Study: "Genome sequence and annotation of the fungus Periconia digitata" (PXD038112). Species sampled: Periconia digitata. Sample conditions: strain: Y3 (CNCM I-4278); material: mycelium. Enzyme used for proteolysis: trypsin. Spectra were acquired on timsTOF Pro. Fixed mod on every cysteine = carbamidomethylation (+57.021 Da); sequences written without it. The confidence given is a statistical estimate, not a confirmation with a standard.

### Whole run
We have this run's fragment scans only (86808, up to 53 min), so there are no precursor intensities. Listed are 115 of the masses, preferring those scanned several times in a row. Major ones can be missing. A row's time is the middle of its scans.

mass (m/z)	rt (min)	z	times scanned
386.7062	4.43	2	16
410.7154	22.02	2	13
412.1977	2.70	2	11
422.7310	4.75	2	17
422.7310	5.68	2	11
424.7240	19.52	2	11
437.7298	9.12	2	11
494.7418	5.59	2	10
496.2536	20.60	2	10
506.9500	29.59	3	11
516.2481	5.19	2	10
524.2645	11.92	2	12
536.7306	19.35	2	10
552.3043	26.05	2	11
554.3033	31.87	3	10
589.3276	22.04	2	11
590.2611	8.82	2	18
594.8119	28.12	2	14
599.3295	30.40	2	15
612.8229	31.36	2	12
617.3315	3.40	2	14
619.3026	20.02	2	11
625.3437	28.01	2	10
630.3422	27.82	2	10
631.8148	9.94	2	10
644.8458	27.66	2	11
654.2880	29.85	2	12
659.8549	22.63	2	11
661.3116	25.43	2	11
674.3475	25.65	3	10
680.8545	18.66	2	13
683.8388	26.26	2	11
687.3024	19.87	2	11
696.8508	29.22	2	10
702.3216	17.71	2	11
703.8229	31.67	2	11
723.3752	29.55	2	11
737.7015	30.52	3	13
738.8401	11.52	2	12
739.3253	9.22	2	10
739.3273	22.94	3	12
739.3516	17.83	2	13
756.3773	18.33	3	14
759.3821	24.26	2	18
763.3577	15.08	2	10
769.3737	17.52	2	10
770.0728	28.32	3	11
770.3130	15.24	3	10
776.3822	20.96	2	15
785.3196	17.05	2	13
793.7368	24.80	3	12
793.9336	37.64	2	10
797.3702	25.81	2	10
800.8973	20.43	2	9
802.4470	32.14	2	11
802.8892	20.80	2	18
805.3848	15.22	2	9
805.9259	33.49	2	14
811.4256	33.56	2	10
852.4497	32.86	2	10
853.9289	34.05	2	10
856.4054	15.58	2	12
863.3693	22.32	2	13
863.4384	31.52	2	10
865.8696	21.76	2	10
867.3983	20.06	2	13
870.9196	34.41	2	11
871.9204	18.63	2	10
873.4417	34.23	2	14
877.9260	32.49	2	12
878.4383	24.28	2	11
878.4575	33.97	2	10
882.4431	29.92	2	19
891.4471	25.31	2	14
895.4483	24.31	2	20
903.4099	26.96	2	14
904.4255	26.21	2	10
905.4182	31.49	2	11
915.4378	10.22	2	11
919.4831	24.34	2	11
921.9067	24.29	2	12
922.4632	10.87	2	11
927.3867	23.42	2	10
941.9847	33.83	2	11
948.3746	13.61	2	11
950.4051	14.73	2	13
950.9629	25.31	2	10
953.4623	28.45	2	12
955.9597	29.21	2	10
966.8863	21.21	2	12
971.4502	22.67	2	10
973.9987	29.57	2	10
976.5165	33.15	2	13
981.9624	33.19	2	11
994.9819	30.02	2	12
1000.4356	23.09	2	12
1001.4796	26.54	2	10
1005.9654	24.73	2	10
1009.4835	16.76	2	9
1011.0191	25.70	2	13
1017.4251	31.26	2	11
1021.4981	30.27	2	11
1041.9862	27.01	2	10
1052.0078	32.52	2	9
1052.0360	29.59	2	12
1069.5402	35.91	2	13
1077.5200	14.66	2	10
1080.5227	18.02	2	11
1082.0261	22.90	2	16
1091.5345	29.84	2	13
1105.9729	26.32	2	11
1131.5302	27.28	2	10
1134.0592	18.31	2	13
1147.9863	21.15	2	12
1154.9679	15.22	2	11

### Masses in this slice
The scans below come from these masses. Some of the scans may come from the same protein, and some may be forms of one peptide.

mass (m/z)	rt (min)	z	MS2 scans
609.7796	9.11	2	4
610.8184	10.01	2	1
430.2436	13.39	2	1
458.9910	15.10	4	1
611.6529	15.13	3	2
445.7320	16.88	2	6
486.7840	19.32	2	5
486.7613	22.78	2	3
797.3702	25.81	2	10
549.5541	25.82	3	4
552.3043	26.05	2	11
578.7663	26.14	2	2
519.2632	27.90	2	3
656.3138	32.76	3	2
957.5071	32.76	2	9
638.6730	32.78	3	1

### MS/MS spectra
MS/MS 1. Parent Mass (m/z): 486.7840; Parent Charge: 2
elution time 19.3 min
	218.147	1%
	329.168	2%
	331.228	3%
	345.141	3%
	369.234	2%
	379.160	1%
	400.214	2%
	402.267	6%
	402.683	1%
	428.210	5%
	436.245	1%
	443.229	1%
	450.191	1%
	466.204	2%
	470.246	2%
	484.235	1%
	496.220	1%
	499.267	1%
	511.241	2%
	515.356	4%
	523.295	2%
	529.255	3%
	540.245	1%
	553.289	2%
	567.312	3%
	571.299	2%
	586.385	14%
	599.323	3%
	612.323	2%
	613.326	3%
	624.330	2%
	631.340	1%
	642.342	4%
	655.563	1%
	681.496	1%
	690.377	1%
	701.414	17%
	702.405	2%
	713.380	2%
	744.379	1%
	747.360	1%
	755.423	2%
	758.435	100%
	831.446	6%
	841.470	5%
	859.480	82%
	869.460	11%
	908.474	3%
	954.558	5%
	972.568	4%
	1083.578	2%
Peaks accounted for:
y2+	218.147
y3+	331.228
y4+	402.267
y5+	515.356
y6+	586.385
y7+	701.414
y8+	758.435
y9+	859.480
b6+	571.299
b7+	642.342
b8+	755.423
y9-H2O+	841.470
b6-H2O+	553.289
b7-H2O+	624.330
precursor+	972.568
Proposed peptides:
- LTGDAIAIAK	99%

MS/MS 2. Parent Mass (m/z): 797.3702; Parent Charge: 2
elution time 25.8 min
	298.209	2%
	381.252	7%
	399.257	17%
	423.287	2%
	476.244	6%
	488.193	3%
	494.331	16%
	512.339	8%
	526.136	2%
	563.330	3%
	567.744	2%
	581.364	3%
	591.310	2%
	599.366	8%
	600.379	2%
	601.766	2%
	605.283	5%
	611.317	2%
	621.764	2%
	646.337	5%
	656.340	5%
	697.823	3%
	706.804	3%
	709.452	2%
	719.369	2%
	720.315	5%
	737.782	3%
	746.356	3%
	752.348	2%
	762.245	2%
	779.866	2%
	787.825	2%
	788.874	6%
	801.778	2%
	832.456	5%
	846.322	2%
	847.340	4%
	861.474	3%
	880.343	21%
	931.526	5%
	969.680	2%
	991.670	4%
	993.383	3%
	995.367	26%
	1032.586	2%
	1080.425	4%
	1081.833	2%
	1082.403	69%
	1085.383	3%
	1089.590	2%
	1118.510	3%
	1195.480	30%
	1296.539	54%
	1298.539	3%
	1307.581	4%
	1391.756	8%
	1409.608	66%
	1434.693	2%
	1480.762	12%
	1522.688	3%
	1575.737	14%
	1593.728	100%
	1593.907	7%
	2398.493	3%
Peaks accounted for:
y4+	476.244
y5+	605.283
y6+	720.315
y7+	880.343
y8+	995.367
y9+	1082.403
y10+	1195.480
y11+	1296.539
y12+	1409.608
y13+	1522.688
b3+	298.209
b4+	399.257
b5+	512.339
b6+	599.366
b10+	1118.510
b4-H2O+	381.252
b5-H2O+	494.331
b6-H2O+	581.364
precursor+	1593.728
Proposed peptides:
- AILTLSDCDEETAR	99%

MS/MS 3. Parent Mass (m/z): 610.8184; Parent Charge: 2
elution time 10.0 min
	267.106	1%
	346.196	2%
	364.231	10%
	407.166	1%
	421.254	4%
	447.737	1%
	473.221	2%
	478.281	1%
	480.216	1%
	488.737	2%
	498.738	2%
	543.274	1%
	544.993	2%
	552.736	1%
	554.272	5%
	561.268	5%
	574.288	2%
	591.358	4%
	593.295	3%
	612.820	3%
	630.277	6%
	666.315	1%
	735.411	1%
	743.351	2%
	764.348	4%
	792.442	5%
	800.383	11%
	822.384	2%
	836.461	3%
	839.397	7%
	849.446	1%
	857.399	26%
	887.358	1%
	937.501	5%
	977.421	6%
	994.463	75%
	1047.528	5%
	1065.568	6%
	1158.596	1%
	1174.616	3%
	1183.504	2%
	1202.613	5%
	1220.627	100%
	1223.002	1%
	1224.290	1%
Peaks accounted for:
y6+	630.277
y7+	743.351
y8+	800.383
y9+	857.399
y10+	994.463
y11++	554.272
b3+	364.231
b4+	421.254
b5+	478.281
b6+	591.358
b8+	735.411
b9+	836.461
b10+	937.501
b11+	1065.568
y2-NH3+	267.106
y9-H2O+	839.397
y10-NH3+	977.421
y10-H2O++	488.737
precursor+	1220.627
Proposed peptides:
- LIHGGLSGTTQH	99%

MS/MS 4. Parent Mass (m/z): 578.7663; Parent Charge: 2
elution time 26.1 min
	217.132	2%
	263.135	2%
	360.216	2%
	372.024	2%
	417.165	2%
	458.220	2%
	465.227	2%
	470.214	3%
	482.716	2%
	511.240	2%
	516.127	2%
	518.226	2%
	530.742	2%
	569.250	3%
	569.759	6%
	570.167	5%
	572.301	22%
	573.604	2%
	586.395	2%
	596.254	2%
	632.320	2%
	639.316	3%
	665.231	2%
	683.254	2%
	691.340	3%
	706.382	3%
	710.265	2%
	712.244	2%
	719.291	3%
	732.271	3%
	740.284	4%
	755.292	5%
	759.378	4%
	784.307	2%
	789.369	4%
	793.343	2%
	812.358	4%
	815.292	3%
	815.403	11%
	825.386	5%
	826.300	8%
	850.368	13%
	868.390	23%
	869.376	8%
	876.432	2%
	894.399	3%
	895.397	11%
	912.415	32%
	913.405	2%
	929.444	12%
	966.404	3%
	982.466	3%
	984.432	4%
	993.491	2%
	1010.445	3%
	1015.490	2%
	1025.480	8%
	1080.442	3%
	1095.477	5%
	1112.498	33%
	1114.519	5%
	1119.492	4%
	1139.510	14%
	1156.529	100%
Peaks accounted for:
y6+	586.395
y9+	912.415
y10+	1025.480
b8+	826.300
y8-H2O+	793.343
y9-H2O+	894.399
precursor-H2O++	569.759
precursor+	1156.529
Proposed peptides:
- MLTGDAIAIAK with an iron(III) ion in place of three protons (+52.911 Da); the site is not settled	40%
- something else	60%

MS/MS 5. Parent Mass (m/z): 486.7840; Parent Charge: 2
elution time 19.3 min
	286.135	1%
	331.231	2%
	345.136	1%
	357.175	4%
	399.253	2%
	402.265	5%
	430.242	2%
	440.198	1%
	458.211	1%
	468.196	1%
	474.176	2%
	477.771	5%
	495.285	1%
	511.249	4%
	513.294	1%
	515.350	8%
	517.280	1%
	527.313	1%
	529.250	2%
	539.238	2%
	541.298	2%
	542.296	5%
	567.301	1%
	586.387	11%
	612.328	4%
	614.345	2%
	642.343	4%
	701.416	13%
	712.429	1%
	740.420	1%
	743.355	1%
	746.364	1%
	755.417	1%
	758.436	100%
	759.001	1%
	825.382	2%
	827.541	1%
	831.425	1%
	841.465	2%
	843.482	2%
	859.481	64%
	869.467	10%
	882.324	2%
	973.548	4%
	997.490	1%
Same precursor as scan 1 and at about the same time. Recurring here: that scan's b8+, y3+, y4+, y5+, y6+, y7+, y8+ and y9+.
Peaks accounted for:
y3+	331.231
y4+	402.265
y5+	515.350
y6+	586.387
y7+	701.416
y8+	758.436
y9+	859.481
y9++	430.242
b7+	642.343
b8+	755.417
y8-H2O+	740.420
y9-H2O+	841.465
a7+	614.345
precursor-H2O++	477.771
TGDA internal	345.136
GDAI internal	357.175
Proposed peptides:
- LTGDAIAIAK	99%

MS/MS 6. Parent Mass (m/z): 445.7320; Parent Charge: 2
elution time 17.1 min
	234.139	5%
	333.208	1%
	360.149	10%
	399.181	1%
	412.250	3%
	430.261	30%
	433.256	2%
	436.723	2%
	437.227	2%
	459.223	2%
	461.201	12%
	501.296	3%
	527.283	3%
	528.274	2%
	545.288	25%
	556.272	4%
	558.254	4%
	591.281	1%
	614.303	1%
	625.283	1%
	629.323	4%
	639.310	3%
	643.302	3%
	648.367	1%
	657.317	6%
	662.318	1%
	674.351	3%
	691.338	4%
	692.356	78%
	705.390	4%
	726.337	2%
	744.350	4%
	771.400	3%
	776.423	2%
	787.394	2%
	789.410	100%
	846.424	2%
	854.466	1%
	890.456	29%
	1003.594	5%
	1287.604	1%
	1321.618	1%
Peaks accounted for:
y2+	234.139
y3+	333.208
y4+	430.261
y5+	545.288
y6+	692.356
y7+	789.410
b4+	461.201
b5+	558.254
b6+	657.317
b7+	744.350
y4-H2O+	412.250
y5-H2O+	527.283
y6-H2O+	674.351
y7-H2O+	771.400
b6-H2O+	639.310
b7-H2O+	726.337
a6+	629.323
precursor-H2O++	436.723
precursor-NH3++	437.227
precursor+	890.456
DPVS internal	399.181
FDPV internal	459.223
PFDPV internal	556.272
PFDPVS internal	643.302
Proposed peptides:
- TPFDPVSK	99%

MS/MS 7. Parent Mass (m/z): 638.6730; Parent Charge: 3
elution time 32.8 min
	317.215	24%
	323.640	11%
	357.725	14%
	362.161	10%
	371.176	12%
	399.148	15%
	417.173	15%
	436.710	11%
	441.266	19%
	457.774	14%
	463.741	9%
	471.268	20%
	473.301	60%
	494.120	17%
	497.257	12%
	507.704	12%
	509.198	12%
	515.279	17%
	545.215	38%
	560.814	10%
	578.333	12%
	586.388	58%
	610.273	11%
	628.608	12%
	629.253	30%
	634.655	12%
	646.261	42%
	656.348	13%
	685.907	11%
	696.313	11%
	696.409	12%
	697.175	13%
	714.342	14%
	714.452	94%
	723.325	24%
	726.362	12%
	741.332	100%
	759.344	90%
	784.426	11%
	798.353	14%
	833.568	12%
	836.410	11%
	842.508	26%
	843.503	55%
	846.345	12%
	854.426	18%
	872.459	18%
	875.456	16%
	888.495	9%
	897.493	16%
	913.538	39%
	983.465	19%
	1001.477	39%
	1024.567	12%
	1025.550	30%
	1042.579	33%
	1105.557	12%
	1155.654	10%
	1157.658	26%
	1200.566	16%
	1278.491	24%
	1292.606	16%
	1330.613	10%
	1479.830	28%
Peaks accounted for:
y3+	317.215
y5+	473.301
y6+	586.388
y7+	714.452
y7++	357.725
y8+	842.508
y9+	913.538
y10+	1042.579
y11+	1155.654
y11++	578.333
b5+	545.215
b6+	646.261
b7+	759.344
b9+	1001.477
b11+	1200.566
y10-H2O+	1024.567
y10-NH3+	1025.550
y14-H2O+	1479.830
b4-H2O+	399.148
b7-H2O+	741.332
b8-H2O+	854.426
b9-H2O+	983.465
Proposed peptides:
- EDTAQTIIEAQQLGVAVK	99%

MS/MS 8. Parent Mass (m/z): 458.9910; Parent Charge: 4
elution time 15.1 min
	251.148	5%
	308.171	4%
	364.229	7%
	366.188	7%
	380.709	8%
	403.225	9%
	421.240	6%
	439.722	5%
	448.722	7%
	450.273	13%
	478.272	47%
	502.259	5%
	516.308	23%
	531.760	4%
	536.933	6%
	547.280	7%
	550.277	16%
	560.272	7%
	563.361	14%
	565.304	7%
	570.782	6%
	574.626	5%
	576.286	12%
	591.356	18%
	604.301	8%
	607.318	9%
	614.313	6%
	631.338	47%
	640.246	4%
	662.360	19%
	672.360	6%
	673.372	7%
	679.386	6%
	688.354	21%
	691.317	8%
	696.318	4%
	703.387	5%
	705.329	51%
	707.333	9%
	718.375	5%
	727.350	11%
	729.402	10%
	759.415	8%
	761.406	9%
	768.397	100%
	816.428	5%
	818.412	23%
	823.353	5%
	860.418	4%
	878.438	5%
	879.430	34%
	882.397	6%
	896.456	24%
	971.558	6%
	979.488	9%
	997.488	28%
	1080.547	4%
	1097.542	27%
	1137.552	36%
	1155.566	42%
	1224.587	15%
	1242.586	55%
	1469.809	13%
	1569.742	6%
Against scan 3, this peptide measures about 612.31 Da heavier. Recurring here: that scan's b3+, b5+ and b6+. Moved by the same mass, divided by the ion's charge: that scan's y6+ to 1242.586 (y11+ here), y11++ to 860.418 (y16++ here).
Peaks accounted for:
y3+	403.225
y4+	516.308
y5+	631.338
y6+	768.397
y7+	896.456
y7++	448.722
y8+	997.488
y10+	1155.566
y11+	1242.586
y16++	860.418
b3+	364.229
b5+	478.272
b6+	591.356
y5-NH3+	614.313
y7-H2O+	878.438
y7-NH3+	879.430
y7-H2O++	439.722
y8-H2O+	979.488
y9-H2O+	1080.547
y10-H2O+	1137.552
y11-H2O+	1224.587
a6+	563.361
IH internal	251.148
IHG internal	308.171
Proposed peptides:
- LIHGGLSGTTQHDLVER	99%

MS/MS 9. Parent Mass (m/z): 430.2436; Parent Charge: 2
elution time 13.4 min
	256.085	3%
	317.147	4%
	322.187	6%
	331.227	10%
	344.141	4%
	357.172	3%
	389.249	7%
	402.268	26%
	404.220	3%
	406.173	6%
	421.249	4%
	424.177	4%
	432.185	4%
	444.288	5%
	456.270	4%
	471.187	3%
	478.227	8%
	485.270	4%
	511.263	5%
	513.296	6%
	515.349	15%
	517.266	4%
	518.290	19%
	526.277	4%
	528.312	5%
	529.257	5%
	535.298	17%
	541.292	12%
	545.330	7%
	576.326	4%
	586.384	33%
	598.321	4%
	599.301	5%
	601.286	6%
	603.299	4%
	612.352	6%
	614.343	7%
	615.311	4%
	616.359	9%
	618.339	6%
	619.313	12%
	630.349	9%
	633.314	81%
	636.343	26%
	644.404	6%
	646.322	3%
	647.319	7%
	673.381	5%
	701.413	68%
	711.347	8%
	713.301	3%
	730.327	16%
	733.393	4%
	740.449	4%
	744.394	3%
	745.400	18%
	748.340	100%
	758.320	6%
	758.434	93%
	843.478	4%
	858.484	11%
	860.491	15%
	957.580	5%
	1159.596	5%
Against scan 1, this peptide measures about 113.08 Da lighter. Shared peaks include scan 1's y3+, y4+, y5+, y6+, y7+ and y8+. Shifted by that mass: scan 1's b7+ to 529.257 (b6+ here).
Peaks accounted for:
y3+	331.227
y4+	402.268
y5+	515.349
y6+	586.384
y7+	701.413
y8+	758.434
b6+	529.257
GDAI internal	357.172
Proposed peptides:
- TGDAIAIAK	99%

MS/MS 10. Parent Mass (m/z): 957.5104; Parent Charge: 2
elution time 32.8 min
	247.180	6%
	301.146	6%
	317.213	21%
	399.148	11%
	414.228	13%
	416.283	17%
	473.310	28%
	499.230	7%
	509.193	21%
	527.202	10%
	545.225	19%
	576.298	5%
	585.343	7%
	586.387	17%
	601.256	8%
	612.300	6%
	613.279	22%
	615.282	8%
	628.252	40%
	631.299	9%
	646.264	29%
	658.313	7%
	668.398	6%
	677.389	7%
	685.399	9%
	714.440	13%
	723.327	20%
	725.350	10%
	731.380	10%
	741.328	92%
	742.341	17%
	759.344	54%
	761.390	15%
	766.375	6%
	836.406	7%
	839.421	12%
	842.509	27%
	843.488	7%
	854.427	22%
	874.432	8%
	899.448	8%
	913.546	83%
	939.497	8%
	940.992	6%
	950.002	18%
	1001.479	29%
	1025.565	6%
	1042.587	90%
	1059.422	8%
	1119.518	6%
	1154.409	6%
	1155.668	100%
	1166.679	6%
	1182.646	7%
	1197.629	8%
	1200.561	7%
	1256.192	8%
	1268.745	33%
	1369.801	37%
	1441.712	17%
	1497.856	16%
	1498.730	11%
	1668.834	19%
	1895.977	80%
Same neutral mass as scan 7, at another charge and at about the same time. The peaks in common include scan 7's y3+, y5+, y6+, y7+, y8+, y9+, y10+ and y11+.
Peaks accounted for:
y3+	317.213
y4+	416.283
y5+	473.310
y6+	586.387
y7+	714.440
y8+	842.509
y9+	913.546
y10+	1042.587
y11+	1155.668
y12+	1268.745
y13+	1369.801
y13++	685.399
y14+	1497.856
b5+	545.225
b6+	646.264
b7+	759.344
b9+	1001.479
b11+	1200.561
b13+	1441.712
b14+	1498.730
b16+	1668.834
y10-NH3+	1025.565
b4-H2O+	399.148
b5-H2O+	527.202
b6-H2O+	628.252
b7-H2O+	741.328
b8-H2O+	854.427
Proposed peptides:
- EDTAQTIIEAQQLGVAVK	99%

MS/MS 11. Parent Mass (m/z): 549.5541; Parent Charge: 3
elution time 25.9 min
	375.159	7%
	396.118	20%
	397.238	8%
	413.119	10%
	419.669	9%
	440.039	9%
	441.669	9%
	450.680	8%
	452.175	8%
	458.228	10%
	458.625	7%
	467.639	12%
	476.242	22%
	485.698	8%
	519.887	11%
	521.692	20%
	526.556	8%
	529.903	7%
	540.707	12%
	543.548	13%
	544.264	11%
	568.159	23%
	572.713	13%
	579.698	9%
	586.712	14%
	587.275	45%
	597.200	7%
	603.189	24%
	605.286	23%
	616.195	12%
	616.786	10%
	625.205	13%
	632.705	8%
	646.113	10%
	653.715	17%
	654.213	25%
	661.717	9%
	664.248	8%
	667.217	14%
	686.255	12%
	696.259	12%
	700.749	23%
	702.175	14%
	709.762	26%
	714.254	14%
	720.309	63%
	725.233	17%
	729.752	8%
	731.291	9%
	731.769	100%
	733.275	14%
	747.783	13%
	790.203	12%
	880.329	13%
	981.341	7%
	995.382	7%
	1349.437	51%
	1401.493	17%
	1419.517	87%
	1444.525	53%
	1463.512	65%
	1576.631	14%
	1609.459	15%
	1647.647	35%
Against scan 2, this peptide measures about 52.91 Da heavier. The peaks in common include scan 2's y4+, y5+, y6+ and y7+. Shifted by that mass: scan 2's y11+ to 1349.437.
Peaks accounted for:
y4+	476.242
y5+	605.286
y6+	720.309
y7+	880.329
y9++	568.159
y11+	1349.437
y12++	731.769
b12+	1401.493
y4-H2O+	458.228
y5-H2O+	587.275
y12-H2O+	1444.525
precursor-H2O+++	543.548
Proposed peptides:
- AILTLSDCDEETAR and an iron(III) ion in place of three protons (+52.911 Da), position not fixed by the fragments	90%

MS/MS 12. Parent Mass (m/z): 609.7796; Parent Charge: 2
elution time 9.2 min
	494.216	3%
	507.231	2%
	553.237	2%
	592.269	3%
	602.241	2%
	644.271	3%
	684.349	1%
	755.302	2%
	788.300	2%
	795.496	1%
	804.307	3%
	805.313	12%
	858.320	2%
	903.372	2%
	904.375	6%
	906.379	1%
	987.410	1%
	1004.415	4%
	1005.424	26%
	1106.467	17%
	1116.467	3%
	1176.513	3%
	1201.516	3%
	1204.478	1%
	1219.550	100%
Peaks accounted for:
y6+	644.271
y7+	804.307
y8+	903.372
y9+	1004.415
y10++	553.237
y9-NH3+	987.410
Proposed peptides:
- ITTVCHMGGDK	90%

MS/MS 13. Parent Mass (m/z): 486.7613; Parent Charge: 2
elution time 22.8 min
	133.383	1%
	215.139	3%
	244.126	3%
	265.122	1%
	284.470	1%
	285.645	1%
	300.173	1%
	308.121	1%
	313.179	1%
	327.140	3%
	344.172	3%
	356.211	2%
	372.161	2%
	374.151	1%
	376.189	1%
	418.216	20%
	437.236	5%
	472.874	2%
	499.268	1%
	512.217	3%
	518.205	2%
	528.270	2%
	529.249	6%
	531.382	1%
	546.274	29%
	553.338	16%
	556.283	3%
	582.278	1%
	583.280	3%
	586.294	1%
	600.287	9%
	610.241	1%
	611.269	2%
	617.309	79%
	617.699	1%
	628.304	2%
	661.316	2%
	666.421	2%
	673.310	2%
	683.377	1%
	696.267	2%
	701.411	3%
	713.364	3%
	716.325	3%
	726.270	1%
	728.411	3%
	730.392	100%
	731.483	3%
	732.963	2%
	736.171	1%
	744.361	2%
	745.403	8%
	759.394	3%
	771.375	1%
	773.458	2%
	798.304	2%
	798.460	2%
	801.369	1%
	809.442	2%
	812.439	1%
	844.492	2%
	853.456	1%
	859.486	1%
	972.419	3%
Peaks accounted for:
y3+	418.216
y4+	546.274
y5+	617.309
y6+	730.392
b3+	356.211
y2-NH3+	344.172
y4-NH3+	529.249
y5-NH3+	600.287
y6-NH3+	713.364
a2+	215.139
QGW internal	372.161
Proposed peptides:
- EILAQGWR	99%

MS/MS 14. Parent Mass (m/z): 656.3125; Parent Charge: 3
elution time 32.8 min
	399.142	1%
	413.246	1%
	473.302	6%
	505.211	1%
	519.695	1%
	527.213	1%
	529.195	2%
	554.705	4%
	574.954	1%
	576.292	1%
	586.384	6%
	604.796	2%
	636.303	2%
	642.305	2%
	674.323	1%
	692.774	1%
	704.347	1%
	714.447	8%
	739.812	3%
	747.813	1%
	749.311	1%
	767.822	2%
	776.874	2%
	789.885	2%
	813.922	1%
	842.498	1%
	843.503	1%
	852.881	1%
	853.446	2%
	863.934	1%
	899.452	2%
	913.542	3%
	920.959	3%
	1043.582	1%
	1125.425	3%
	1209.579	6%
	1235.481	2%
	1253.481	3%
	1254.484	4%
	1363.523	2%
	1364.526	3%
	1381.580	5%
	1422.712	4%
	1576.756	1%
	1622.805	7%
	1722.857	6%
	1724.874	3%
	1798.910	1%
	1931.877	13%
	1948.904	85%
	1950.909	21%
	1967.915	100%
Peaks accounted for:
y5+	473.302
y6+	586.384
y7+	714.447
y8+	842.498
y9+	913.542
y11++	604.796
y13+	1422.712
y16+	1722.857
y16+++	574.954
b10+	1125.425
b11+	1253.481
y8-NH3++	413.246
b5-H2O+	527.213
b11-H2O+	1235.481
b12-H2O+	1363.523
b12-NH3+	1364.526
b11+ 13C	1254.484
Proposed peptides:
- EDTAQTIIEAQQLGVAVK + an iron(III) ion in place of three protons (+52.911 Da) (site open)	40%
- something else	60%

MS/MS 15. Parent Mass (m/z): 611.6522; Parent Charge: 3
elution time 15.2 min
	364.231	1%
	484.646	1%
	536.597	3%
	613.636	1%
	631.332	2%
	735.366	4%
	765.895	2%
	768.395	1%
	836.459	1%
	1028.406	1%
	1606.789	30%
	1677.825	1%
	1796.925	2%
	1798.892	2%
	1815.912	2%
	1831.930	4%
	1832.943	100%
Same neutral mass as scan 8, in a different charge state and at about the same time. Recurring here: that scan's b3+, y5+ and y6+.
Peaks accounted for:
y5+	631.332
y6+	768.395
y14++	735.366
y15+	1606.789
b3+	364.231
b9+	836.459
precursor+	1832.943
Proposed peptides:
- LIHGGLSGTTQHDLVER	90%

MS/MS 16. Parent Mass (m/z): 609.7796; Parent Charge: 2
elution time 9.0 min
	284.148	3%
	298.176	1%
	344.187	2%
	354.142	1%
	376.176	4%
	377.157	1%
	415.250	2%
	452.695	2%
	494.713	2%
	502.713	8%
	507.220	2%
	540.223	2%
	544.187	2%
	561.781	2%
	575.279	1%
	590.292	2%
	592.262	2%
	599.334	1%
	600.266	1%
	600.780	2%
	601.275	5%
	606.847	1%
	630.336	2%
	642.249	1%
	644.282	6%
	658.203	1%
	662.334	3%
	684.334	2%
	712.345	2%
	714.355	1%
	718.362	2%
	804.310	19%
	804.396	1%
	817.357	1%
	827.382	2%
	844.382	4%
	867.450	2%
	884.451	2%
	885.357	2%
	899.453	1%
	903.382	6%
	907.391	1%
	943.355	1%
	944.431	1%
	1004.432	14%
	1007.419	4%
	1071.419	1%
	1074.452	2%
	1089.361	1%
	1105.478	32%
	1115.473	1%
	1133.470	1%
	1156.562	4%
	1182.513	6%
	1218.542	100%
The same precursor as scan 12 and at about the same time. Shared peaks include that scan's y6+, y7+, y8+ and y9+.
Peaks accounted for:
y4+	376.176
y5+	507.220
y6+	644.282
y7+	804.310
y8+	903.382
y9+	1004.432
y9++	502.713
y10+	1105.478
b4+	415.250
b5+	575.279
b6+	712.345
y8-H2O+	885.357
b3-H2O+	298.176
precursor-H2O++	600.780
precursor-NH3++	601.275
Proposed peptides:
- ITTVCHMGGDK	99%

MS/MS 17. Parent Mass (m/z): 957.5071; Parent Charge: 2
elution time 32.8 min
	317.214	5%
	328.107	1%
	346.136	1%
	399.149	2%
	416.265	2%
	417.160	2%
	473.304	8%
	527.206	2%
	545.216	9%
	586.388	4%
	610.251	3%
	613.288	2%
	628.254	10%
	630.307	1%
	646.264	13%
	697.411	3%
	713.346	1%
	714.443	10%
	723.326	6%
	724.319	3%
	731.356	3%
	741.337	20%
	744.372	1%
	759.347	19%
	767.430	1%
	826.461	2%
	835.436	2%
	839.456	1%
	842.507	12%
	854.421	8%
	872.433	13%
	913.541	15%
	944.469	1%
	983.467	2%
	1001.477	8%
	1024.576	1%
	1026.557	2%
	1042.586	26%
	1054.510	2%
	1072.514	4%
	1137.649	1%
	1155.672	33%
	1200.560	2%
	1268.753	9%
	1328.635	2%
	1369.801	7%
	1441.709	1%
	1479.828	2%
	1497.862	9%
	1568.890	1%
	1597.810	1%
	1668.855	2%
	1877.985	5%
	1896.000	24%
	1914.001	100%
Same neutral mass as scan 7, in a different charge state and at about the same time. Recurring here: scan 7's y3+, y5+, y6+, y7+, y8+, y9+, y10+ and y11+.
Peaks accounted for:
y3+	317.214
y5+	473.304
y6+	586.388
y7+	714.443
y8+	842.507
y9+	913.541
y10+	1042.586
y11+	1155.672
y12+	1268.753
y13+	1369.801
y14+	1497.862
y15+	1568.890
b4+	417.160
b5+	545.216
b6+	646.264
b7+	759.347
b8+	872.433
b9+	1001.477
b10+	1072.514
b11+	1200.560
b12+	1328.635
b13+	1441.709
b15+	1597.810
b16+	1668.855
y7-NH3+	697.411
y10-H2O+	1024.576
y11-H2O+	1137.649
y14-H2O+	1479.828
y16-H2O++	826.461
b4-H2O+	399.149
b5-H2O+	527.206
b6-H2O+	628.254
b7-H2O+	741.337
b8-H2O+	854.421
b9-H2O+	983.467
b10-H2O+	1054.510
a7+	731.356
precursor+	1914.001
Proposed peptides:
- EDTAQTIIEAQQLGVAVK	99%

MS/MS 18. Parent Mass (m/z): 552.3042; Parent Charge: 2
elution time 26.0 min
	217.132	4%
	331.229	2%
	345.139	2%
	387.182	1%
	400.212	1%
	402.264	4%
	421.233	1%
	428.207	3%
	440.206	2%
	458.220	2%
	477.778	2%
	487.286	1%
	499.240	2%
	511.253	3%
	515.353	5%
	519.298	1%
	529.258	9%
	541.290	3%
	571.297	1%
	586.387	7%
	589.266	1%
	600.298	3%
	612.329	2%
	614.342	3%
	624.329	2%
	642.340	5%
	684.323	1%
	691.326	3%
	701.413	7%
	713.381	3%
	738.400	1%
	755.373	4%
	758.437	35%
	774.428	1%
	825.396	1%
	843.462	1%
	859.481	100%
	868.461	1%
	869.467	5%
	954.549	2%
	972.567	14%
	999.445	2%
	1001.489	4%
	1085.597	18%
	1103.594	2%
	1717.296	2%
Relative to scan 1, this peptide measures about 131.04 Da heavier. Shared peaks include scan 1's y3+, y4+, y5+, y6+, y7+, y8+ and y9+.
Peaks accounted for:
y3+	331.229
y4+	402.264
y5+	515.353
y6+	586.387
y7+	701.413
y8+	758.437
y9+	859.481
y10+	972.567
b6+	589.266
y9-H2O++	421.233
y10-H2O+	954.549
y10-H2O++	477.778
b7-H2O+	684.323
b8-H2O+	755.373
b9-H2O+	868.461
a2+	217.132
TGDA internal	345.139
LTGD internal	387.182
Proposed peptides:
- MLTGDAIAIAK	99%

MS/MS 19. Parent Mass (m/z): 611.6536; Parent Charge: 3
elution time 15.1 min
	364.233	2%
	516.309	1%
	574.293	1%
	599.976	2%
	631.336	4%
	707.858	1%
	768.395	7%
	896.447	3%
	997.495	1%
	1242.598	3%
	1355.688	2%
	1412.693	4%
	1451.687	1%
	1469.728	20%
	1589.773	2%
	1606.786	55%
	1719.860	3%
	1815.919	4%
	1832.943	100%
Same neutral mass as scan 8, in a different charge state and at about the same time. Recurring here: that scan's b3+, y4+, y5+, y6+, y7+, y8+ and y11+.
Peaks accounted for:
y4+	516.309
y5+	631.336
y6+	768.395
y7+	896.447
y8+	997.495
y11+	1242.598
y12+	1355.688
y13+	1412.693
y14+	1469.728
y15+	1606.786
y16+	1719.860
b3+	364.233
y14-H2O+	1451.687
y15-NH3+	1589.773
precursor+	1832.943
Proposed peptides:
- LIHGGLSGTTQHDLVER	99%

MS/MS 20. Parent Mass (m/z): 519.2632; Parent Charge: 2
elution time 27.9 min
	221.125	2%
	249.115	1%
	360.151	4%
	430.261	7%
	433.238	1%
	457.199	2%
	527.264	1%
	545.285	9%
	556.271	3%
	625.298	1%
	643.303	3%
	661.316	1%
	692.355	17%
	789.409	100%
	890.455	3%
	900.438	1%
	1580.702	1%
Against scan 6, this peptide measures about 147.06 Da heavier. The peaks in common include scan 6's y4+, y5+, y6+ and y7+.
Peaks accounted for:
y4+	430.261
y5+	545.285
y6+	692.355
y7+	789.409
y8+	890.455
a2+	221.125
PFD internal	360.151
PFDPV internal	556.271
PFDPVS internal	643.303
Proposed peptides:
- FTPFDPVSK	99%

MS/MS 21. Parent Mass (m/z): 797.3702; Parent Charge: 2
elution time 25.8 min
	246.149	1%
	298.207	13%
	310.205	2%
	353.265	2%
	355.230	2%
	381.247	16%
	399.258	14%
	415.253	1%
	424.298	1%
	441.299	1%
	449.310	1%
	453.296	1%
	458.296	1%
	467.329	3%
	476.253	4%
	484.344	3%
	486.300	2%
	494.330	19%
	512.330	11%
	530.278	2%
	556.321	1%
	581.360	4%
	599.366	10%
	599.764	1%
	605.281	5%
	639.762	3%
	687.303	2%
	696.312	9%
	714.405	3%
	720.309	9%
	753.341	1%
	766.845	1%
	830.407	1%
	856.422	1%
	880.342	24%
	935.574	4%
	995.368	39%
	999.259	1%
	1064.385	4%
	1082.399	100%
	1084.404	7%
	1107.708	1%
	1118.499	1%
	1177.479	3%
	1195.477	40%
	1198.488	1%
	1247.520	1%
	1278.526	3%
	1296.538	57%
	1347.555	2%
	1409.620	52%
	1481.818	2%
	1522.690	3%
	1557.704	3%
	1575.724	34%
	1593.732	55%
The same precursor as scan 2 and at about the same time. Shared peaks include that scan's y6+, y7+, y8+, y9+, y10+, y11+, y12+ and y13+.
Peaks accounted for:
y4+	476.253
y5+	605.281
y6+	720.309
y7+	880.342
y8+	995.368
y9+	1082.399
y10+	1195.477
y11+	1296.538
y12+	1409.620
y13+	1522.690
b3+	298.207
b4+	399.258
b6+	599.366
b7+	714.405
b10+	1118.499
b11+	1247.520
y9-H2O+	1064.385
y10-H2O+	1177.479
y11-H2O+	1278.526
y11-H2O++	639.762
y12-H2O++	696.312
y13-NH3++	753.341
b4-H2O+	381.247
b5-H2O+	494.330
b6-H2O+	581.360
b8-H2O+	856.422
precursor+	1593.732
LTLS internal	415.253
Proposed peptides:
- AILTLSDCDEETAR	99%

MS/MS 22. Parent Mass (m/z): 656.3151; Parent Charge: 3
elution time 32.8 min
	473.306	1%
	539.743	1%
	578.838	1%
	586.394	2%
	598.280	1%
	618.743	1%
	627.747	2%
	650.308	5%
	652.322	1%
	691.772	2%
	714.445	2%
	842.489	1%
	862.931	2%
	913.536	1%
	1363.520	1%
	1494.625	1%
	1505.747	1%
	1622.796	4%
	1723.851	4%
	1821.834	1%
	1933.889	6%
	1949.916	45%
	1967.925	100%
Peaks accounted for:
y5+	473.306
y6+	586.394
y7+	714.445
y9+	913.536
b13+	1494.625
y10-NH3++	539.743
y12-H2O++	652.322
b12-H2O+	1363.520
precursor-H2O+++	650.308
Proposed peptides:
- EDTAQTIIEAQQLGVAVK with an iron(III) ion in place of three protons (+52.911 Da) (unlocalised)	40%
- something else	60%

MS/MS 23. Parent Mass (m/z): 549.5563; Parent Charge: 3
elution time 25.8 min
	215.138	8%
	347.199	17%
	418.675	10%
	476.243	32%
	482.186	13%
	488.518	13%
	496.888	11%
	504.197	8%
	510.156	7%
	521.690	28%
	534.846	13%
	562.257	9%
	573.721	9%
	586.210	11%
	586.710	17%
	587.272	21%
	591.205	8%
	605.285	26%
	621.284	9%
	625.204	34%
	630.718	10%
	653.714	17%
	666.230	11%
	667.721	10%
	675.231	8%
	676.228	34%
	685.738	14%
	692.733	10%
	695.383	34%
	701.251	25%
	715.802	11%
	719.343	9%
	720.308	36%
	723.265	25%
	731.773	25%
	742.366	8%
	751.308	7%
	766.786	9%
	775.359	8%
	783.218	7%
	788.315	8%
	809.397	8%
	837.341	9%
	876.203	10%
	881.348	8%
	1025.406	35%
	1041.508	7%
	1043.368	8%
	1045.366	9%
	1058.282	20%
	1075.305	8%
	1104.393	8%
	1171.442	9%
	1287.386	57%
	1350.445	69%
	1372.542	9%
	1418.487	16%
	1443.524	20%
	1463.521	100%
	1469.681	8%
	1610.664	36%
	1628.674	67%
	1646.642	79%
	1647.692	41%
The same precursor as scan 11 and at about the same time. The peaks in common include that scan's y4+, y5+, y6+ and y12++.
Peaks accounted for:
y3+	347.199
y4+	476.243
y5+	605.285
y6+	720.308
y11++	675.231
y12++	731.773
y13++	788.315
y5-H2O+	587.272
y11-H2O++	666.230
y12-NH3++	723.265
precursor+	1646.642
Proposed peptides:
- AILTLSDCDEETAR and an iron(III) ion in place of three protons (+52.911 Da), position not fixed by the fragments	90%

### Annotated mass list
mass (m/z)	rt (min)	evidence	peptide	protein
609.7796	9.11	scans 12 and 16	ITTVCHMGGDK	Plasma membrane ATPase (A0A9W4U9B9)
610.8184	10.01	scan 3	LIHGGLSGTTQH	Plasma membrane ATPase (A0A9W4U9B9)
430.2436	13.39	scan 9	TGDAIAIAK	Plasma membrane ATPase (A0A9W4U9B9)
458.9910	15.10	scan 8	LIHGGLSGTTQHDLVER	Plasma membrane ATPase (A0A9W4U9B9)
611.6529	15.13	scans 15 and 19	LIHGGLSGTTQHDLVER	Plasma membrane ATPase (A0A9W4U9B9)
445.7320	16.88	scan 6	TPFDPVSK	Plasma membrane ATPase (A0A9W4U9B9)
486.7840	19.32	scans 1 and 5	LTGDAIAIAK	Plasma membrane ATPase (A0A9W4U9B9)
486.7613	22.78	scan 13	EILAQGWR	Plasma membrane ATPase (A0A9W4U9B9)
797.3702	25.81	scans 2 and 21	AILTLSDCDEETAR	Plasma membrane ATPase (A0A9W4U9B9)
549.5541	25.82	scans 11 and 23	AILTLSDCDEETAR with an iron(III) ion in place of three protons (+52.911 Da); the site is not settled	Plasma membrane ATPase (A0A9W4U9B9)
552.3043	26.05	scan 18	MLTGDAIAIAK	Plasma membrane ATPase (A0A9W4U9B9)
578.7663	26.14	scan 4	MLTGDAIAIAK with an iron(III) ion in place of three protons (+52.911 Da) (unlocalised) (only a guess)	Plasma membrane ATPase (A0A9W4U9B9), if the peptide is right
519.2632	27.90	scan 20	FTPFDPVSK	Plasma membrane ATPase (A0A9W4U9B9)
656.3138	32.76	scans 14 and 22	EDTAQTIIEAQQLGVAVK, carrying an iron(III) ion in place of three protons (+52.911 Da) at an undetermined site (only a guess)	Plasma membrane ATPase (A0A9W4U9B9), if the peptide is right
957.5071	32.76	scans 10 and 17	EDTAQTIIEAQQLGVAVK	Plasma membrane ATPase (A0A9W4U9B9)
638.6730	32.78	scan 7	EDTAQTIIEAQQLGVAVK	Plasma membrane ATPase (A0A9W4U9B9)

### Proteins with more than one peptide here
- Scans 1, 2, 3, 5, 6, 7, 8, 9, 10, 11, 12, 13, 15, 16, 17, 18, 19, 20, 21 and 23: 11 peptides of Plasma membrane ATPase (PDIGIT_LOCUS4221, A0A9W4U9B9). These scans cover residues 497-504, 508-516, 518-528, 538-551, 593-621 and 639-655 of its 998 residues. Scans 4, 14 and 22 may belong here too.